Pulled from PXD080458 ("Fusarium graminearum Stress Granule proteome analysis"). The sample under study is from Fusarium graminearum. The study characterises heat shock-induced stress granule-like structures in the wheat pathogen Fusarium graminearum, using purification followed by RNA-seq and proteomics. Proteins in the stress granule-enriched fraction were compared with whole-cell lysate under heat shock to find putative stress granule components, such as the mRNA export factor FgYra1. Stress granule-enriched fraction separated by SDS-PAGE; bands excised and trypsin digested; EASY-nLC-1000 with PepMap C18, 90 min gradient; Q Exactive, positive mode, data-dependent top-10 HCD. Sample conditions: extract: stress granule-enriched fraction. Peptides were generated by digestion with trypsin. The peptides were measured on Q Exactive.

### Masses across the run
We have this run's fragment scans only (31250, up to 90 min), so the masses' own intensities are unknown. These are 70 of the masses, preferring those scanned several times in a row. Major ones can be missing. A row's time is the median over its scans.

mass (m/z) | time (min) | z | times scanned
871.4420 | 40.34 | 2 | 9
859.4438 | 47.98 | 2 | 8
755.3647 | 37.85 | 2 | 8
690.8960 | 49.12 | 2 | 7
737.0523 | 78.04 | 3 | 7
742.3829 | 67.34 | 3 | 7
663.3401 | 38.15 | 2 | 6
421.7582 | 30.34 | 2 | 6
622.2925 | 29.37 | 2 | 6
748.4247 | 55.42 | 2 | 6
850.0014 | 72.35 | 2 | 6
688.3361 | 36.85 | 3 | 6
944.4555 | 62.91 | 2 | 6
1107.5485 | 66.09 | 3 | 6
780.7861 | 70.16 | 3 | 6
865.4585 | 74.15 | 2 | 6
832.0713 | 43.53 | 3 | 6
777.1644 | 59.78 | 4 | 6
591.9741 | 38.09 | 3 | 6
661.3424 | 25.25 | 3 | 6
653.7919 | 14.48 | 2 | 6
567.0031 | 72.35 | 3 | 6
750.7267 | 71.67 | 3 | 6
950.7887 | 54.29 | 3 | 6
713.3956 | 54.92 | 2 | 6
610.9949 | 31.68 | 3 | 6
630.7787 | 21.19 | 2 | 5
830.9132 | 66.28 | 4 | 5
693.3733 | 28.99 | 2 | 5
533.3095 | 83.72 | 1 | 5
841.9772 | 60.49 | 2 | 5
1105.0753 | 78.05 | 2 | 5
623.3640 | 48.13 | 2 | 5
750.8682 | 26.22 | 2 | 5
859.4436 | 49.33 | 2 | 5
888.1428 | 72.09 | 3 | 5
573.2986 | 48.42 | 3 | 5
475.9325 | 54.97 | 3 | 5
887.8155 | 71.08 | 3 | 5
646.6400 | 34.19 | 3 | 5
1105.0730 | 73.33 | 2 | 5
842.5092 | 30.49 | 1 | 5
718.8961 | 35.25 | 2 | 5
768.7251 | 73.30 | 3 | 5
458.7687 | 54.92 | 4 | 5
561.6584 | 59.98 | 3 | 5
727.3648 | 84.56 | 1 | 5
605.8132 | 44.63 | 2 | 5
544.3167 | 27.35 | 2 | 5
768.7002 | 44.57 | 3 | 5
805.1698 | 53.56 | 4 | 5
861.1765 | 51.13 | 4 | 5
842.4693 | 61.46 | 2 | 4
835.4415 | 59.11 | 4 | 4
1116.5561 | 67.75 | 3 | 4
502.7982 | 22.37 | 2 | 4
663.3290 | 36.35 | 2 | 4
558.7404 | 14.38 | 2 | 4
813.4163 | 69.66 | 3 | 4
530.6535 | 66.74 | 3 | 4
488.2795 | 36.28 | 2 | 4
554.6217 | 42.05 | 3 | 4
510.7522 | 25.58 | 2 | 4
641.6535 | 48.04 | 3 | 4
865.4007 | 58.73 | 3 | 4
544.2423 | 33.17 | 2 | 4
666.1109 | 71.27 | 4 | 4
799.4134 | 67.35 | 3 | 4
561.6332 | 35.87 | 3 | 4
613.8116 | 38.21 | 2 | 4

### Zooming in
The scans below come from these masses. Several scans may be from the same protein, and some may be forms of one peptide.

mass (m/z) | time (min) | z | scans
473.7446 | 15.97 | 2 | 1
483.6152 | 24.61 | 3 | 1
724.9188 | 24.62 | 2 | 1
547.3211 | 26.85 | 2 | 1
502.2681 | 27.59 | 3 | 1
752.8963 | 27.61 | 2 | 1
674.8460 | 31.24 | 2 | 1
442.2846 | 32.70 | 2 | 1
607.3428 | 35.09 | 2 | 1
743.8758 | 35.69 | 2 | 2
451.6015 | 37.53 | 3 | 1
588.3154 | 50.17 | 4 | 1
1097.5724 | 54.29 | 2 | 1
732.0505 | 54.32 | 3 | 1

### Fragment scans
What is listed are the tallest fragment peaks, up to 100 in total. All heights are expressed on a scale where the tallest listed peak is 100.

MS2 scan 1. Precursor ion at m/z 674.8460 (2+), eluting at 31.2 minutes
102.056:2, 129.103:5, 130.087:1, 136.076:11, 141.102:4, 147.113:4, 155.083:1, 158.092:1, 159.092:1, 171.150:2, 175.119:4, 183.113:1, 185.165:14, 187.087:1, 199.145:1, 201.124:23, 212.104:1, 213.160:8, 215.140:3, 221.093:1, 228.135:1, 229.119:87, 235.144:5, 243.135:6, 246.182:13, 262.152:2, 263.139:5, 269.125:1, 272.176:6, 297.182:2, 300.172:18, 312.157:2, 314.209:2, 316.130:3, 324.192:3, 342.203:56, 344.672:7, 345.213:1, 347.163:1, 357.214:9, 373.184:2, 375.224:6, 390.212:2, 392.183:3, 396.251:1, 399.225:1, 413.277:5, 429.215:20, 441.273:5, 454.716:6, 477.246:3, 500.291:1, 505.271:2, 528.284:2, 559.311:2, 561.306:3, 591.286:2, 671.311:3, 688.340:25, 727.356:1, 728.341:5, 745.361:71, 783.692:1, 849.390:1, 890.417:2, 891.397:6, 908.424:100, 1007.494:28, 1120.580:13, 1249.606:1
Matched peaks: y1 +R 175.119; y2 +S 262.152; y3 +Q 390.212; y4 +S 477.246; y5 +N 591.286; y6 +P 688.340; y6²⁺ 344.672; y7 +G 745.361; y7²⁺ 373.184; y8 +Y 908.424; y8²⁺ 454.716; y9 +V 1007.494; y10 +L 1120.580; b2 +VE 229.119; b3 +L 342.203; b4 +V 441.273; y1-NH3 158.092; y6-NH3 671.311; y7-H2O 727.356; y7-NH3 728.341; y8-H2O 890.417; y8-NH3 891.397; b3-H2O 324.192; a2 201.124; a3 314.209; a4 413.277; internal-GP 155.083; internal-LV-CO 185.165; internal-PN 212.104; internal-LV 213.160; internal-EL-CO 215.140; internal-YG 221.093; internal-VY-CO 235.144; internal-EL 243.135; internal-VY 263.139; internal-GPN 269.125; internal-ELVY 505.271; imm E 102.056; imm Y 136.076
Possible peptides: {"VELVYGPNSQSR": 0.99}

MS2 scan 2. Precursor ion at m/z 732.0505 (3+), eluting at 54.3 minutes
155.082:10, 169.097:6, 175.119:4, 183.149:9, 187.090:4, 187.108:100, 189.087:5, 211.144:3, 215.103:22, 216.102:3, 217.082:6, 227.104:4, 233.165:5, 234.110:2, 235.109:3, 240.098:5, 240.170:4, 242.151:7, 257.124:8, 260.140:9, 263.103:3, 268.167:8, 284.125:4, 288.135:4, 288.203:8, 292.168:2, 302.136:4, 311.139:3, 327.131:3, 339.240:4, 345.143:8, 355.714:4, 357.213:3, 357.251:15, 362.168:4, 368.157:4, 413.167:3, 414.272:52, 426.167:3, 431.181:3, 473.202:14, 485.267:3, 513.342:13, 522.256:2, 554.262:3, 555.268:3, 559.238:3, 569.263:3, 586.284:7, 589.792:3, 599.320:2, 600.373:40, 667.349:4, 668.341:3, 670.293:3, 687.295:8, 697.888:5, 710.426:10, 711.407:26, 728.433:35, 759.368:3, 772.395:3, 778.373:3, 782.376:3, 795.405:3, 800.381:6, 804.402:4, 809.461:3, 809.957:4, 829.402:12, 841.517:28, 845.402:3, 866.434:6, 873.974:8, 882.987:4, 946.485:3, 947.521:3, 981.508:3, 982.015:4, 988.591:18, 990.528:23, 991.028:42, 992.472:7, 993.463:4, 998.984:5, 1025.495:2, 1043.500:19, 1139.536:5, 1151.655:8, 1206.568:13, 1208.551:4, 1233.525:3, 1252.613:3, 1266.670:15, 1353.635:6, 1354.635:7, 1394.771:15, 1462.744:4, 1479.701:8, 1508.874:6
Matched peaks: y3 +PIK 357.251; y4 +G 414.272; y5 +V 513.342; y6 +S 600.373; y7 +Q 728.433; y8 +I 841.517; y9 +F 988.591; y10 +Y 1151.655; y11 +D 1266.670; y12 +K 1394.771; y12²⁺ 697.888; y17²⁺ 990.528; b2 +DV 215.103; b3 +S 302.136; b4 +E 431.181; b5 +Q 559.238; b6 +Q 687.295; b7 +I 800.381; b9 +KD 1043.500; b9²⁺ 522.256; b10 +Y 1206.568; b11 +F 1353.635; y3-H2O 339.240; y7-H2O 710.426; y7-NH3 711.407; y7-H2O²⁺ 355.714; y14-H2O²⁺ 809.461; y15-NH3²⁺ 873.974; y17-NH3²⁺ 982.015; b3-H2O 284.125; b4-H2O 413.167; b7-H2O 782.376; b9-H2O 1025.495; a2 187.108; internal-GP 155.082; internal-PI-CO 183.149; internal-SE-CO 189.087; internal-PI 211.144; internal-SE 217.082; internal-QI 242.151; internal-QQ 257.124; internal-GPI 268.167; internal-YF 311.139; internal-SEQ-H2O 327.131; internal-SEQ 345.143; internal-IKD 357.213; internal-DYF 426.167; internal-SEQQ 473.202; internal-KDYF 554.262; y14-H2O²⁺+i 809.957; y17²⁺+i 991.028; b11+i 1354.635
Possible peptides: {"DVSEQQIKDYFIQSVGPIK": 0.99}

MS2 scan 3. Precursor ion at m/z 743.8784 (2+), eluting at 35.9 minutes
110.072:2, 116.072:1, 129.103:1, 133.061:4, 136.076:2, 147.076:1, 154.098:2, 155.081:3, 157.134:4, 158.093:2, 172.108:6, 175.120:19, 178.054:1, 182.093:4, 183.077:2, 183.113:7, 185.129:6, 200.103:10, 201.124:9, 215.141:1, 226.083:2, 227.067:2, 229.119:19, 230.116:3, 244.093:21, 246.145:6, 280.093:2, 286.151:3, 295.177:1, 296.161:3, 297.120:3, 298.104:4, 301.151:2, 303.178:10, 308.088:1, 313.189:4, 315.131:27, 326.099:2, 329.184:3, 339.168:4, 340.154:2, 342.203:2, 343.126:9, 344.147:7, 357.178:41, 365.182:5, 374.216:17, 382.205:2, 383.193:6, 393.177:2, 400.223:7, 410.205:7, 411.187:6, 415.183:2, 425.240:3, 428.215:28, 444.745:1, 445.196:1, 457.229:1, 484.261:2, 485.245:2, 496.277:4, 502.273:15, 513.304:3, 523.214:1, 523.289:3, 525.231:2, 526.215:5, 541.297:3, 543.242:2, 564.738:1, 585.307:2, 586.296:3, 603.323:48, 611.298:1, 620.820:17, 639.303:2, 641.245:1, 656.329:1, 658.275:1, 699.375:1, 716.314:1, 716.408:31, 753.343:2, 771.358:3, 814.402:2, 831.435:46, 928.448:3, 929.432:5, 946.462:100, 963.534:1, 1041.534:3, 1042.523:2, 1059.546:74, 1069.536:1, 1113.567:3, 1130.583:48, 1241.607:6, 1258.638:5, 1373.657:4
Matched peaks: y1 +R 175.120; y2 +Q 303.178; y3 +A 374.216; y4 +Q 502.273; y5 +T 603.323; y6 +I 716.408; y7 +D 831.435; y8 +D 946.462; y9 +L 1059.546; y10 +A 1130.583; y11 +Q 1258.638; y12 +D 1373.657; b2 +LD 229.119; b3 +Q 357.178; b4 +A 428.215; b5 +L 541.297; b6 +D 656.329; b7 +D 771.358; y1-NH3 158.093; y2-NH3 286.151; y4-H2O 484.261; y4-NH3 485.245; y5-H2O 585.307; y5-NH3 586.296; y6-NH3 699.375; y7-NH3 814.402; y8-H2O 928.448; y8-NH3 929.432; y9-H2O 1041.534; y9-NH3 1042.523; y11-NH3 1241.607; y11-H2O²⁺ 620.820; b3-H2O 339.168; b3-NH3 340.154; b4-H2O 410.205; b4-NH3 411.187; b5-H2O 523.289; b6-NH3 639.303; b7-H2O 753.343; a2 201.124; a3 329.184; a4 400.223; a5 513.304; internal-AL-CO 157.134; internal-QA-CO 172.108; internal-AL 185.129; internal-QA 200.103; internal-IT 215.141; internal-TQ 230.116; internal-DQ 244.093; internal-TQA 301.151; internal-QAL 313.189; internal-DQA 315.131; internal-LDD 344.147; internal-ALDD 415.183; internal-DDIT 445.196; internal-LDDI 457.229
Possible peptides: {"LDQALDDITQAQR": 0.99}

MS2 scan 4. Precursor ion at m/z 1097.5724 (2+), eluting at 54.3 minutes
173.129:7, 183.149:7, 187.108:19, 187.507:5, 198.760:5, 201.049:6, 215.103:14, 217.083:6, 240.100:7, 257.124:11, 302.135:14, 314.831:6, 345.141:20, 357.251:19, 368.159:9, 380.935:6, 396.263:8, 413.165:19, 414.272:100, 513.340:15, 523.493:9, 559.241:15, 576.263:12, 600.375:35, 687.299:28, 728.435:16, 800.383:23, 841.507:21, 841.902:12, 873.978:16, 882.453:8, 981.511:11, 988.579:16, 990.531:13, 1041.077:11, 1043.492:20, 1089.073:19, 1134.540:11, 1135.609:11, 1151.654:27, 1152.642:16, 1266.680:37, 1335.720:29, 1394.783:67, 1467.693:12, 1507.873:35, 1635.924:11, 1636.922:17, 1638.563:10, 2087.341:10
Same neutral mass as scan 2, in a different charge state and at about the same time. Recurring here: that scan's y6, y7, y8, y9, y10, y11, y12 and y17²⁺.
Matched peaks: y3 +PIK 357.251; y4 +G 414.272; y5 +V 513.340; y6 +S 600.375; y7 +Q 728.435; y8 +I 841.507; y9 +F 988.579; y10 +Y 1151.654; y11 +D 1266.680; y12 +K 1394.783; y13 +I 1507.873; y14 +Q 1635.924; y17²⁺ +SEQ 990.531; b2 +DV 215.103; b3 +S 302.135; b5 +EQ 559.241; b6 +Q 687.299; b7 +I 800.383; b9 +KD 1043.492; y4-H2O 396.263; y15-NH3²⁺ 873.978; y17-H2O²⁺ 981.511; b4-H2O 413.165; a2 187.108; parent-NH3²⁺ 1089.073; internal-SE 217.083; internal-QQ 257.124; internal-SEQ 345.141; y14+i 1636.922
Possible peptides: {"DVSEQQIKDYFIQSVGPIK": 0.99}

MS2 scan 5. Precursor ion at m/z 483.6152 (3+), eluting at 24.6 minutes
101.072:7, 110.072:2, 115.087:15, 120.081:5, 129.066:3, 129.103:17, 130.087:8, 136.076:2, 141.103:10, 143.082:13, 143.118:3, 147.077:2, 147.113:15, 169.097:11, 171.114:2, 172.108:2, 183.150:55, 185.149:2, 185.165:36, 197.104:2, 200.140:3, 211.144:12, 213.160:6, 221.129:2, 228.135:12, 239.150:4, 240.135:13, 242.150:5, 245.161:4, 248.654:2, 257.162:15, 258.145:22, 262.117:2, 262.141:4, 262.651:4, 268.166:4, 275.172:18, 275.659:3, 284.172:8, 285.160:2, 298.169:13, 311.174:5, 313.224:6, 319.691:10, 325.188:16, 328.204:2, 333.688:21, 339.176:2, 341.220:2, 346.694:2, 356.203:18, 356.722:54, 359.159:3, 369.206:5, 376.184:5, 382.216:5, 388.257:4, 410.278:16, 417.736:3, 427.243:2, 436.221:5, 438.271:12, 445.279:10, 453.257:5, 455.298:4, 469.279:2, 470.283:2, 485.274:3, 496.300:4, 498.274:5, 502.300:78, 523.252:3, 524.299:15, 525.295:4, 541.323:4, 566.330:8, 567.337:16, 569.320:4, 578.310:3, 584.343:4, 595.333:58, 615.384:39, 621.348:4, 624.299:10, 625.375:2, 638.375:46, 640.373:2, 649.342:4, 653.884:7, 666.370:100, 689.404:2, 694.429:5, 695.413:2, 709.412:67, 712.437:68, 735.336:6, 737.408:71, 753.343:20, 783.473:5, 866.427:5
Matched peaks: y1 +K 147.113; y2 +Q 275.172; y3 +I 388.257; y4 +G 445.279; y5 +G 502.300; y6 +I 615.384; y7 +P 712.437; y7²⁺ 356.722; y8 +A 783.473; y13²⁺ 625.375; y14²⁺ +G 653.884; y15²⁺ +A 689.404; b2 +AA 143.082; b4 +GR 356.203; b5 +P 453.257; b6 +A 524.299; b6²⁺ 262.651; b7 +A 595.333; b7²⁺ 298.169; b8 +A 666.370; b8²⁺ 333.688; b9 +A 737.408; b9²⁺ 369.206; b10²⁺ +P 417.736; y1-H2O 129.103; y1-NH3 130.087; y2-H2O 257.162; y2-NH3 258.145; y5-NH3 485.274; y7-NH3 695.413; b4-NH3 339.176; b7-NH3 578.310; b8-NH3 649.342; a2 115.087; a3 172.108; a6 496.300; a7 567.337; a8 638.375; a9 709.412; internal-AG 129.066; internal-PA-CO 141.103; internal-IG-CO 143.118; internal-PA 169.097; internal-IG 171.114; internal-PI-CO 183.150; internal-PI 211.144; internal-IGG 228.135; internal-PAA 240.135; internal-IQ 242.150; internal-PIG 268.166; internal-PAAA 311.174; internal-PIGG 325.188; internal-IGGI 341.220; internal-PIGGI 438.271; internal-PIGGIQ 566.330; imm Q 101.072
Possible peptides: {"AAGRPAAAAPIGGIQK": 0.99}

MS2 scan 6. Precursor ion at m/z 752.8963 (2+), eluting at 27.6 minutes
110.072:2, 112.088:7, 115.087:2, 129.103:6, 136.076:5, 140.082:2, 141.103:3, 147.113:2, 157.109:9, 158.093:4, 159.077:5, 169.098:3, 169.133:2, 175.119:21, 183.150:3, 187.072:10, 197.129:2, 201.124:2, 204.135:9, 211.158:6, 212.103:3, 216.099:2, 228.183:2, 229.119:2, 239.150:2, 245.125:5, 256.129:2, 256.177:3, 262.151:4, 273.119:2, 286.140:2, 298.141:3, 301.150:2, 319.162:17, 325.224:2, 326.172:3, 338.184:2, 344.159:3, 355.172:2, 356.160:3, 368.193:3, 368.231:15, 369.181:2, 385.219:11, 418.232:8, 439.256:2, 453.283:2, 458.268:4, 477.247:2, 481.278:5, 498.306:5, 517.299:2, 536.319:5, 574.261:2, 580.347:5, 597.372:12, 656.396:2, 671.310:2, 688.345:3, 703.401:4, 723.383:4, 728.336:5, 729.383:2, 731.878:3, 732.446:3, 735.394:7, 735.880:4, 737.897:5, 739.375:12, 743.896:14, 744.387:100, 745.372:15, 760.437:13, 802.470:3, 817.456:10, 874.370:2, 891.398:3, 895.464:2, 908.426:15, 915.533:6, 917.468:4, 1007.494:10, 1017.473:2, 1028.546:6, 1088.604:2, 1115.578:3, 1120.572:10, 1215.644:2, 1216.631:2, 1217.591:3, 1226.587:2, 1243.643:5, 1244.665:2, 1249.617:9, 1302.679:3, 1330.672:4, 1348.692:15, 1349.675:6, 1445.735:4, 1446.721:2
Against scan 1, this peptide measures about 156.10 Da heavier. Shared peaks include scan 1's y1, y2, y4, y6, y7, y8, y9 and y10. Shifted by that mass: scan 1's b2 to 385.219 (b3 here), b3 to 498.306 (b4 here), b4 to 597.372 (b5 here).
Matched peaks: y1 +R 175.119; y2 +S 262.151; y4 +SQ 477.247; y6 +PN 688.345; y7 +G 745.372; y8 +Y 908.426; y9 +V 1007.494; y10 +L 1120.572; y11 +E 1249.617; y12 +V 1348.692; b2 +RV 256.177; b3 +E 385.219; b4 +L 498.306; b5 +V 597.372; b6 +Y 760.437; b7 +G 817.456; b9 +PN 1028.546; b10 +S 1115.578; b11 +Q 1243.643; b12 +S 1330.672; y1-H2O 157.109; y1-NH3 158.093; y2-NH3 245.125; y5-NH3 574.261; y6-NH3 671.310; y7-NH3 728.336; y8-NH3 891.398; b2-NH3 239.150; b3-NH3 368.193; b4-NH3 481.278; b5-NH3 580.347; a2 228.183; a6 732.446; a11 1215.644; a12 1302.679; parent-H2O²⁺ 743.896; parent-NH3²⁺ 744.387; internal-VE-CO 201.124; internal-PN 212.103; internal-SQ 216.099; internal-VE 229.119; internal-GPNS 356.160; imm R-NH3 112.088; imm Y 136.076
Possible peptides: {"RVELVYGPNSQSR": 0.99}

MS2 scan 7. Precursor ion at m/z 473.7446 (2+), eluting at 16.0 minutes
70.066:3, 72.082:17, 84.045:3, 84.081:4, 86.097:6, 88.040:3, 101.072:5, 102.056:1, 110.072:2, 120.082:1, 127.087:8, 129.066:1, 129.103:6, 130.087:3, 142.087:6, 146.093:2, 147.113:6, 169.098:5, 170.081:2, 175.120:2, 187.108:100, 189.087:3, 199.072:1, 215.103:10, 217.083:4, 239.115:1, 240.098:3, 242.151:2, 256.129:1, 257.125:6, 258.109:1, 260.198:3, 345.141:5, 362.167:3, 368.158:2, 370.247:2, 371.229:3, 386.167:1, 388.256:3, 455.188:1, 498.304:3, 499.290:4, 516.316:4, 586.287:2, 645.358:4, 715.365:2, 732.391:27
Matched peaks: y1 +K 147.113; y2 +I 260.198; y3 +Q 388.256; y4 +Q 516.316; y5 +E 645.358; y6 +S 732.391; b2 +DV 215.103; y1-H2O 129.103; y1-NH3 130.087; y3-H2O 370.247; y3-NH3 371.229; y4-H2O 498.304; y4-NH3 499.290; y6-NH3 715.365; a1 88.040; a2 187.108; internal-SE-CO 189.087; internal-SE-H2O 199.072; internal-SE 217.083; internal-EQ-H2O 240.098; internal-QI 242.151; internal-QQ 257.125; internal-EQ 258.109; internal-SEQ 345.141; internal-EQQ-H2O 368.158; internal-EQQ 386.167; imm V 72.082; imm E-H2O 84.045; imm K-NH3 84.081; imm L/I 86.097; imm Q 101.072; imm E 102.056
Possible peptides: {"DVSEQQIK": 0.99}

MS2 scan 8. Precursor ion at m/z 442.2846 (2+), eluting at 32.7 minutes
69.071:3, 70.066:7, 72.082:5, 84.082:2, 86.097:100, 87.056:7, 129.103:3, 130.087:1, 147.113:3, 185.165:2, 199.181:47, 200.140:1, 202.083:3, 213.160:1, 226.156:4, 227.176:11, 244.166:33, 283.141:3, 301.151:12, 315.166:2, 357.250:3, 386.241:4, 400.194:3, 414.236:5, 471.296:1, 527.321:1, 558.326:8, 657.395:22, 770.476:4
Matched peaks: y1 +K 147.113; y2 +P 244.166; y3 +L 357.250; y4 +N 471.296; y5 +S 558.326; y6 +V 657.395; y7 +I 770.476; b2 +II 227.176; b5 +VSN 527.321; y1-H2O 129.103; y1-NH3 130.087; y2-H2O 226.156; a2 199.181; internal-IV-CO 185.165; internal-SN 202.083; internal-IV 213.160; internal-VSN-H2O 283.141; internal-VSN 301.151; internal-SNL 315.166; internal-IVSN 414.236; imm P 70.066; imm V 72.082; imm K-NH3 84.082; imm L/I 86.097; imm N 87.056
Possible peptides: {"IIVSNLPK": 0.99}

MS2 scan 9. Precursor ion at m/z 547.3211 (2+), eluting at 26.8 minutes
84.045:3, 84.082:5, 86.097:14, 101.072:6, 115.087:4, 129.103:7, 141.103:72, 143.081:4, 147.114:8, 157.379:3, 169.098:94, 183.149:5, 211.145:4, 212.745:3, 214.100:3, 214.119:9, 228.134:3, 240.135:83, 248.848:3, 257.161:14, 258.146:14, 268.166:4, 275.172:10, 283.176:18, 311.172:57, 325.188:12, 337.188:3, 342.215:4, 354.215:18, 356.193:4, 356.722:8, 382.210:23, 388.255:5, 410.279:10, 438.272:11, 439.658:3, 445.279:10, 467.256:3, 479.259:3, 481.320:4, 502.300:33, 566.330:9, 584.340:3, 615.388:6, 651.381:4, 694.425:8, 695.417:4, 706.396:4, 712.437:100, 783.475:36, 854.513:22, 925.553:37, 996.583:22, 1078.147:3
Against scan 5, the neutral mass is about 355.20 Da lighter. Recurring here: scan 5's y2, y3, y4, y5, y6, y7, y7²⁺ and y8. Shifted by that mass: that scan's b6 to 169.098 (b2 here), b7 to 240.135 (b3 here), b8 to 311.172 (b4 here), b9 to 382.210 (b5 here).
Matched peaks: y1 +K 147.114; y2 +Q 275.172; y3 +I 388.255; y4 +G 445.279; y5 +G 502.300; y6 +I 615.388; y7 +P 712.437; y7²⁺ 356.722; y8 +A 783.475; y9 +A 854.513; y10 +A 925.553; y11 +A 996.583; b2 +PA 169.098; b3 +A 240.135; b4 +A 311.172; b5 +A 382.210; b6 +P 479.259; b9 +IGG 706.396; y1-H2O 129.103; y2-H2O 257.161; y2-NH3 258.146; y7-NH3 695.417; a2 141.103; a4 283.176; a5 354.215; internal-AA-CO 115.087; internal-AA 143.081; internal-PI-CO 183.149; internal-PI 211.145; internal-AAA 214.119; internal-IGG 228.134; internal-PIG 268.166; internal-PIGG 325.188; internal-GGIQ 356.193; internal-PIGGI 438.272; internal-PIGGIQ 566.330; imm Q-NH3 84.045; imm K-NH3 84.082; imm L/I 86.097; imm Q 101.072
Possible peptides: {"PAAAAPIGGIQK": 0.99}

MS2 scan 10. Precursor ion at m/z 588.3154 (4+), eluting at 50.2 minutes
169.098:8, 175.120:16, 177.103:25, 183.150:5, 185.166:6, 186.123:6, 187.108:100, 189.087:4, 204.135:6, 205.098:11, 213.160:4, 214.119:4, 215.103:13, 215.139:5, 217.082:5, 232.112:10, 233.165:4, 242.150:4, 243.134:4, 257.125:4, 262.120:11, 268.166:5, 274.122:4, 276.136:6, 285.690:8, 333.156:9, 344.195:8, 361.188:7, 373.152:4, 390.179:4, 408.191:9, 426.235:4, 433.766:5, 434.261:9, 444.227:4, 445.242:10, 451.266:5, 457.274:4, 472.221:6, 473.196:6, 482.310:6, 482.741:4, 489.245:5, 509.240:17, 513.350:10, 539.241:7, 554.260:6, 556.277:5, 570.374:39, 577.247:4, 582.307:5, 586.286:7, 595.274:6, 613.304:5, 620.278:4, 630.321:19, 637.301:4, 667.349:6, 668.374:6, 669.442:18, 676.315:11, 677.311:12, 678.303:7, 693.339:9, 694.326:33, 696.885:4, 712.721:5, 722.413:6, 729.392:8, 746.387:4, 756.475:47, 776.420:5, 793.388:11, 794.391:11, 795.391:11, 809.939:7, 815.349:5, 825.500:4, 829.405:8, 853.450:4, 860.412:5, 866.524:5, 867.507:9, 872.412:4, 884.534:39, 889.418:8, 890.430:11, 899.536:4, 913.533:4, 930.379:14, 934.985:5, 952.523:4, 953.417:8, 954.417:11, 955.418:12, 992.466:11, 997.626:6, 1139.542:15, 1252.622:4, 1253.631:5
Compared with scan 4, the neutral mass is about 156.10 Da heavier. The peaks in common include that scan's b2. Moved by the same mass: scan 4's y3 to 513.350 (y4 here), y4 to 570.374 (y5 here), y5 to 669.442 (y6 here), y6 to 756.475 (y7 here), y7 to 884.534 (y8 here).
Matched peaks: y1 +R 175.120; y4 +PIK 513.350; y5 +G 570.374; y5²⁺ 285.690; y6 +V 669.442; y7 +S 756.475; y8 +Q 884.534; y9 +I 997.626; y18³⁺ 712.721; b2 +DV 215.103; y8-H2O 866.524; y8-NH3 867.507; y8-H2O²⁺ 433.766; y8-NH3²⁺ 434.261; b10-NH3²⁺ 595.274; a2 187.108; internal-GPI 268.166; internal-KDYF 554.260
Possible peptides: {"DVSEQQIKDYFIQSVGPIKR": 0.90}
Probably mixed in: GFQFNVIC[+57.0215]VGQTGM[+15.9949]GK [z=3] - y2 204.135; b2 205.098; b3 333.156; y4 408.191; y5 509.240; y6 637.301; b6 693.339; y7 694.326; y8 793.388; y9 953.417

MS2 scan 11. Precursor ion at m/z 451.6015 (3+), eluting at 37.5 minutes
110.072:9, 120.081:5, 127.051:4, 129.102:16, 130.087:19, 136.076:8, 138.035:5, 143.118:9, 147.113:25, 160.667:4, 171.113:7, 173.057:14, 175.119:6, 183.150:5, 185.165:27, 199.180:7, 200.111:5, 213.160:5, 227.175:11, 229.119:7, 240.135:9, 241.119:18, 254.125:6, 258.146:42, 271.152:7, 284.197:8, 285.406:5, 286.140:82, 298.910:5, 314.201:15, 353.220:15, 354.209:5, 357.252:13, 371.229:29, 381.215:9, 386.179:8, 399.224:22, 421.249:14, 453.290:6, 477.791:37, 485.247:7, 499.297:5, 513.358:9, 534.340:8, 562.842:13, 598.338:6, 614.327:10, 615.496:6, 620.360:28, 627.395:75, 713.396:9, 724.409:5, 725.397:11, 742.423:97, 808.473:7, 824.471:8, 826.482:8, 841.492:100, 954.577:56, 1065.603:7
Matched peaks: y1 +K 147.113; y3 +PI 357.252; y4 +R 513.358; y5 +N 627.395; y5²⁺ 314.201; y6 +D 742.423; y7 +V 841.492; y7²⁺ 421.249; y8 +L 954.577; y8²⁺ 477.791; y10²⁺ +GL 562.842; y11²⁺ +N[+0.9840] 620.360; b2 +LN[+0.9840] 229.119; b3 +G 286.140; b4 +L 399.224; y1-H2O 129.102; y1-NH3 130.087; y6-H2O 724.409; y6-NH3 725.397; y7-NH3 824.471; b4-H2O 381.215; a3 258.146; a4 371.229; internal-GL-CO 143.118; internal-GL 171.113; internal-N[+0.9840]G 173.057; internal-LV-CO 185.165; internal-LL-CO 199.180; internal-LV 213.160; internal-LL 227.175; internal-NR 271.152; internal-GLL 284.197; internal-DNR 386.179; internal-VDNR 485.247
Possible peptides: {"LN[+0.9840]GLLVDNRPIK": 0.99}

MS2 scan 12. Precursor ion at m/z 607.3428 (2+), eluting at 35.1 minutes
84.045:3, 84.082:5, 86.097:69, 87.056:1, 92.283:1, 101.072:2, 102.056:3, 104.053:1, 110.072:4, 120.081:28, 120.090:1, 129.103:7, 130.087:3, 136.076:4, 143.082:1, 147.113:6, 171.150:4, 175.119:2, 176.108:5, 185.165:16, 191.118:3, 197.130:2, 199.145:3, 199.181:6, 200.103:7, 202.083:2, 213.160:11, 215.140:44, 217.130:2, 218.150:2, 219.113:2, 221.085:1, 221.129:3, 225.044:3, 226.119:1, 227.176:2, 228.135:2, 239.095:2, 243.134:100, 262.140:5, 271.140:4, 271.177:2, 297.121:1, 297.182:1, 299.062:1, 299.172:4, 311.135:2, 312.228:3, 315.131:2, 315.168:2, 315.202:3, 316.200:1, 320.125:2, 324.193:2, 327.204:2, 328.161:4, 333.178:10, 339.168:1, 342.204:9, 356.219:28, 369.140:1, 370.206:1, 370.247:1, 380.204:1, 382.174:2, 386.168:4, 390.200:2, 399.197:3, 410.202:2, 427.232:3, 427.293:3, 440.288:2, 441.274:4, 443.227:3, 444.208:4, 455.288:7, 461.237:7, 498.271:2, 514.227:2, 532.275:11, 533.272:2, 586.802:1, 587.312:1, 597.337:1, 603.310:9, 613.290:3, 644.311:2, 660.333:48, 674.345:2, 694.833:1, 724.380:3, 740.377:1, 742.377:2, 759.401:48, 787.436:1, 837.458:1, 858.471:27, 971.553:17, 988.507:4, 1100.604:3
Matched peaks: y1 +K 147.113; y2 +D 262.140; y3 +A 333.178; y4 +Q 461.237; y5 +A 532.275; y6 +A 603.310; y7 +G 660.333; y8 +V 759.401; y8²⁺ 380.204; y9 +V 858.471; y10 +I 971.553; y11 +E 1100.604; b2 +IE 243.134; b3 +I 356.219; b4 +V 455.288; y1-H2O 129.103; y1-NH3 130.087; y3-H2O 315.168; y4-H2O 443.227; y4-NH3 444.208; y8-NH3 742.377; a2 215.140; a4 427.293; internal-AA 143.082; internal-VV-CO 171.150; internal-IV-CO 185.165; internal-VV 199.145; internal-AQ 200.103; internal-IV 213.160; internal-VGA 228.135; internal-AAQ 271.140; internal-VGAA 299.172; internal-IVV 312.228; internal-QAD 315.131; internal-EIV-H2O 324.193; internal-VVGA 327.204; internal-GAAQ 328.161; internal-EIV 342.204; internal-AQAD 386.168; internal-EIVV 441.274; imm E-H2O 84.045; imm K-NH3 84.082; imm L/I 86.097; imm Q 101.072; imm E 102.056
Possible peptides: {"IEIVVGAAQADK": 0.99}

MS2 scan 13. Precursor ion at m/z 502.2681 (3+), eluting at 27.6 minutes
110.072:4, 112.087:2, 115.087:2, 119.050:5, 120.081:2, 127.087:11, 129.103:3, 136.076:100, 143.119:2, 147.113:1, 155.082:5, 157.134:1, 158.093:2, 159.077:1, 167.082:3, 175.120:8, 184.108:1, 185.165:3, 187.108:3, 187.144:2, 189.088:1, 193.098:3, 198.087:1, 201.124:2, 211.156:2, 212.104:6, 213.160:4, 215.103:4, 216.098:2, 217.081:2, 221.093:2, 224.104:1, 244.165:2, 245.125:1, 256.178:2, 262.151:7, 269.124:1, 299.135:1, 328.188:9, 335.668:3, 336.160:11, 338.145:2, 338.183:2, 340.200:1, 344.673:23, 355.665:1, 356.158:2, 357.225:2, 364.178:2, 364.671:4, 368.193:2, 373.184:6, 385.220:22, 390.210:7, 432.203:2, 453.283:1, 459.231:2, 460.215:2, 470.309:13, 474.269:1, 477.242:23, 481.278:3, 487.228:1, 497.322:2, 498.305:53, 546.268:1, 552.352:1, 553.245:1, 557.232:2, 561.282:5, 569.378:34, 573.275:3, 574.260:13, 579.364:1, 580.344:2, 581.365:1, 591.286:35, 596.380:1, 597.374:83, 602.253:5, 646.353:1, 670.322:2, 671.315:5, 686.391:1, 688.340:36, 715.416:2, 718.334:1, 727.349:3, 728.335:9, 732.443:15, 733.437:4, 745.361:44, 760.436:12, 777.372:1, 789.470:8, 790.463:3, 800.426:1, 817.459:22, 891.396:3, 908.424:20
Same neutral mass as scan 6, in a different charge state and at about the same time. The peaks in common include that scan's b6, b7, y1, y2, y4, y6, y7 and y8.
Matched peaks: y1 +R 175.120; y2 +S 262.151; y3 +Q 390.210; y4 +S 477.242; y5 +N 591.286; y6 +P 688.340; y6²⁺ 344.673; y7 +G 745.361; y7²⁺ 373.184; y8 +Y 908.424; b2 +RV 256.178; b3 +E 385.220; b4 +L 498.305; b5 +V 597.374; b6 +Y 760.436; b7 +G 817.459; y1-NH3 158.093; y2-NH3 245.125; y4-H2O 459.231; y4-NH3 460.215; y5-H2O 573.275; y5-NH3 574.260; y6-H2O 670.322; y6-NH3 671.315; y6-H2O²⁺ 335.668; y6-NH3²⁺ 336.160; y7-H2O 727.349; y7-NH3 728.335; y7-H2O²⁺ 364.178; y7-NH3²⁺ 364.671; y8-NH3 891.396; b3-NH3 368.193; b3-H2O²⁺ 184.108; b4-NH3 481.278; b5-H2O 579.364; b5-NH3 580.344; b7-NH3 800.426; a3 357.225; a4 470.309; a5 569.378; a6 732.443; internal-GP-CO 127.087; internal-GP 155.082; internal-LV-CO 185.165; internal-YG-CO 193.098; internal-SQ-H2O 198.087; internal-PN 212.104; internal-LV 213.160; internal-SQ 216.098; internal-YG 221.093; internal-GPN 269.124; internal-PNS 299.135; internal-GPNS 356.158; imm R-NH3 112.087; imm Y 136.076
Possible peptides: {"RVELVYGPNSQSR": 0.99}

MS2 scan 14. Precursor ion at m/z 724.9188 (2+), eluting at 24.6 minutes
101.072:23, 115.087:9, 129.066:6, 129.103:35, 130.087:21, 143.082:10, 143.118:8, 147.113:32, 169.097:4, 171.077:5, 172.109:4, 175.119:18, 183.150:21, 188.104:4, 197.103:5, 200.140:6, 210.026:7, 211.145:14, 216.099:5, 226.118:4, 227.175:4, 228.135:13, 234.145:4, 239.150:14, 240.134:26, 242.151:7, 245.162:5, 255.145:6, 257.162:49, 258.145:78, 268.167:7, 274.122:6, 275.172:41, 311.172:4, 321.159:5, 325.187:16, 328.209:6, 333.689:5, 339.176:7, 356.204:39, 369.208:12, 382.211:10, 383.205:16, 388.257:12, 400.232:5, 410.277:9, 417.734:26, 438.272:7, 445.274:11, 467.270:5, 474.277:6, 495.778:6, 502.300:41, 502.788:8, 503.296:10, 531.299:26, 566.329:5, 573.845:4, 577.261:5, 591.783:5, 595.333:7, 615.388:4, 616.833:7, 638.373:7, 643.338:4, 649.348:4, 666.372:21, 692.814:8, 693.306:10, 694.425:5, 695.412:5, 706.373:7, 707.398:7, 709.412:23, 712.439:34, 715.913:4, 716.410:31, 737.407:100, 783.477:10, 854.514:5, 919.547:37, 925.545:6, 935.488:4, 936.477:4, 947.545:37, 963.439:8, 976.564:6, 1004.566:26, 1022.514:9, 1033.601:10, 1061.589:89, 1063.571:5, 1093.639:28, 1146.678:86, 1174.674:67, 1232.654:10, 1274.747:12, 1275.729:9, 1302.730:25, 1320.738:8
The same neutral mass as scan 5, at another charge and at about the same time. Recurring here: that scan's y1, y2, y3, y4, y5, y6, y7 and y8.
Matched peaks: y1 +K 147.113; y2 +Q 275.172; y3 +I 388.257; y4 +G 445.274; y5 +G 502.300; y6 +I 615.388; y7 +P 712.439; y8 +A 783.477; y9 +A 854.514; y10 +A 925.545; y12 +PA 1093.639; b2 +AA 143.082; b4 +GR 356.204; b7 +PAA 595.333; b8 +A 666.372; b8²⁺ 333.689; b9 +A 737.407; b9²⁺ 369.208; b10²⁺ +P 417.734; b11 +I 947.545; b11²⁺ 474.277; b12 +G 1004.566; b12²⁺ 502.788; b13 +G 1061.589; b13²⁺ 531.299; b14 +I 1174.674; b15 +Q 1302.730; y1-H2O 129.103; y1-NH3 130.087; y2-H2O 257.162; y2-NH3 258.145; y7-NH3 695.412; b4-NH3 339.176; b8-NH3 649.348; a2 115.087; a3 172.109; a4 328.209; a8 638.373; a9 709.412; a11 919.547; a14 1146.678; parent-H2O²⁺ 715.913; parent-NH3²⁺ 716.410; internal-AG 129.066; internal-PA 169.097; internal-PI-CO 183.150; internal-PI 211.145; internal-IGG 228.135; internal-PAA 240.134; internal-IQ 242.151; internal-PIG 268.167; internal-PAAA 311.172; internal-PIGG 325.187; internal-PAAAA 382.211; internal-PIGGI 438.272; internal-PIGGIQ 566.329; imm Q 101.072
Possible peptides: {"AAGRPAAAAPIGGIQK": 0.99}

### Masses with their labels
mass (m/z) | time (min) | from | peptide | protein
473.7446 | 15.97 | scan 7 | DVSEQQIK | RRM domain-containing protein (A0A4U9FAF3)
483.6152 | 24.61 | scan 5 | AAGRPAAAAPIGGIQK | RRM domain-containing protein (A0A4U9FAF3)
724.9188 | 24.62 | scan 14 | AAGRPAAAAPIGGIQK | RRM domain-containing protein (A0A4U9FAF3)
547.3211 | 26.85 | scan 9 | PAAAAPIGGIQK | RRM domain-containing protein (A0A4U9FAF3)
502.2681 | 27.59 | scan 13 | RVELVYGPNSQSR | RRM domain-containing protein (A0A4U9FAF3)
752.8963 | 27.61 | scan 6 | RVELVYGPNSQSR | RRM domain-containing protein (A0A4U9FAF3)
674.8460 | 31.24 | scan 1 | VELVYGPNSQSR | RRM domain-containing protein (A0A4U9FAF3)
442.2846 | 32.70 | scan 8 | IIVSNLPK | RRM domain-containing protein (A0A4U9FAF3)
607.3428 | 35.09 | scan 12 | IEIVVGAAQADK | RRM domain-containing protein (A0A4U9FAF3)
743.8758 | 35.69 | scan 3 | LDQALDDITQAQR | RRM domain-containing protein (A0A4U9FAF3)
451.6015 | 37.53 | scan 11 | LN[+0.9840]GLLVDNRPIK | RRM domain-containing protein (A0A4U9FAF3)
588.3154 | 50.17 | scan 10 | DVSEQQIKDYFIQSVGPIKR | RRM domain-containing protein (A0A4U9FAF3)
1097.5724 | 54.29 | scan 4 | DVSEQQIKDYFIQSVGPIK | RRM domain-containing protein (A0A4U9FAF3)
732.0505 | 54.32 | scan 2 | DVSEQQIKDYFIQSVGPIK | RRM domain-containing protein (A0A4U9FAF3)

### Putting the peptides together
- Scans 1, 2, 3, 4, 5, 6, 7, 8, 9, 10, 11, 12, 13 and 14: 11 peptides of RRM domain-containing protein (FUG_LOCUS296755, A0A4U9FAF3, Gibberella zeae). These scans cover residues 5-17, 29-44, 70-109 and 129-152 of its 253 residues.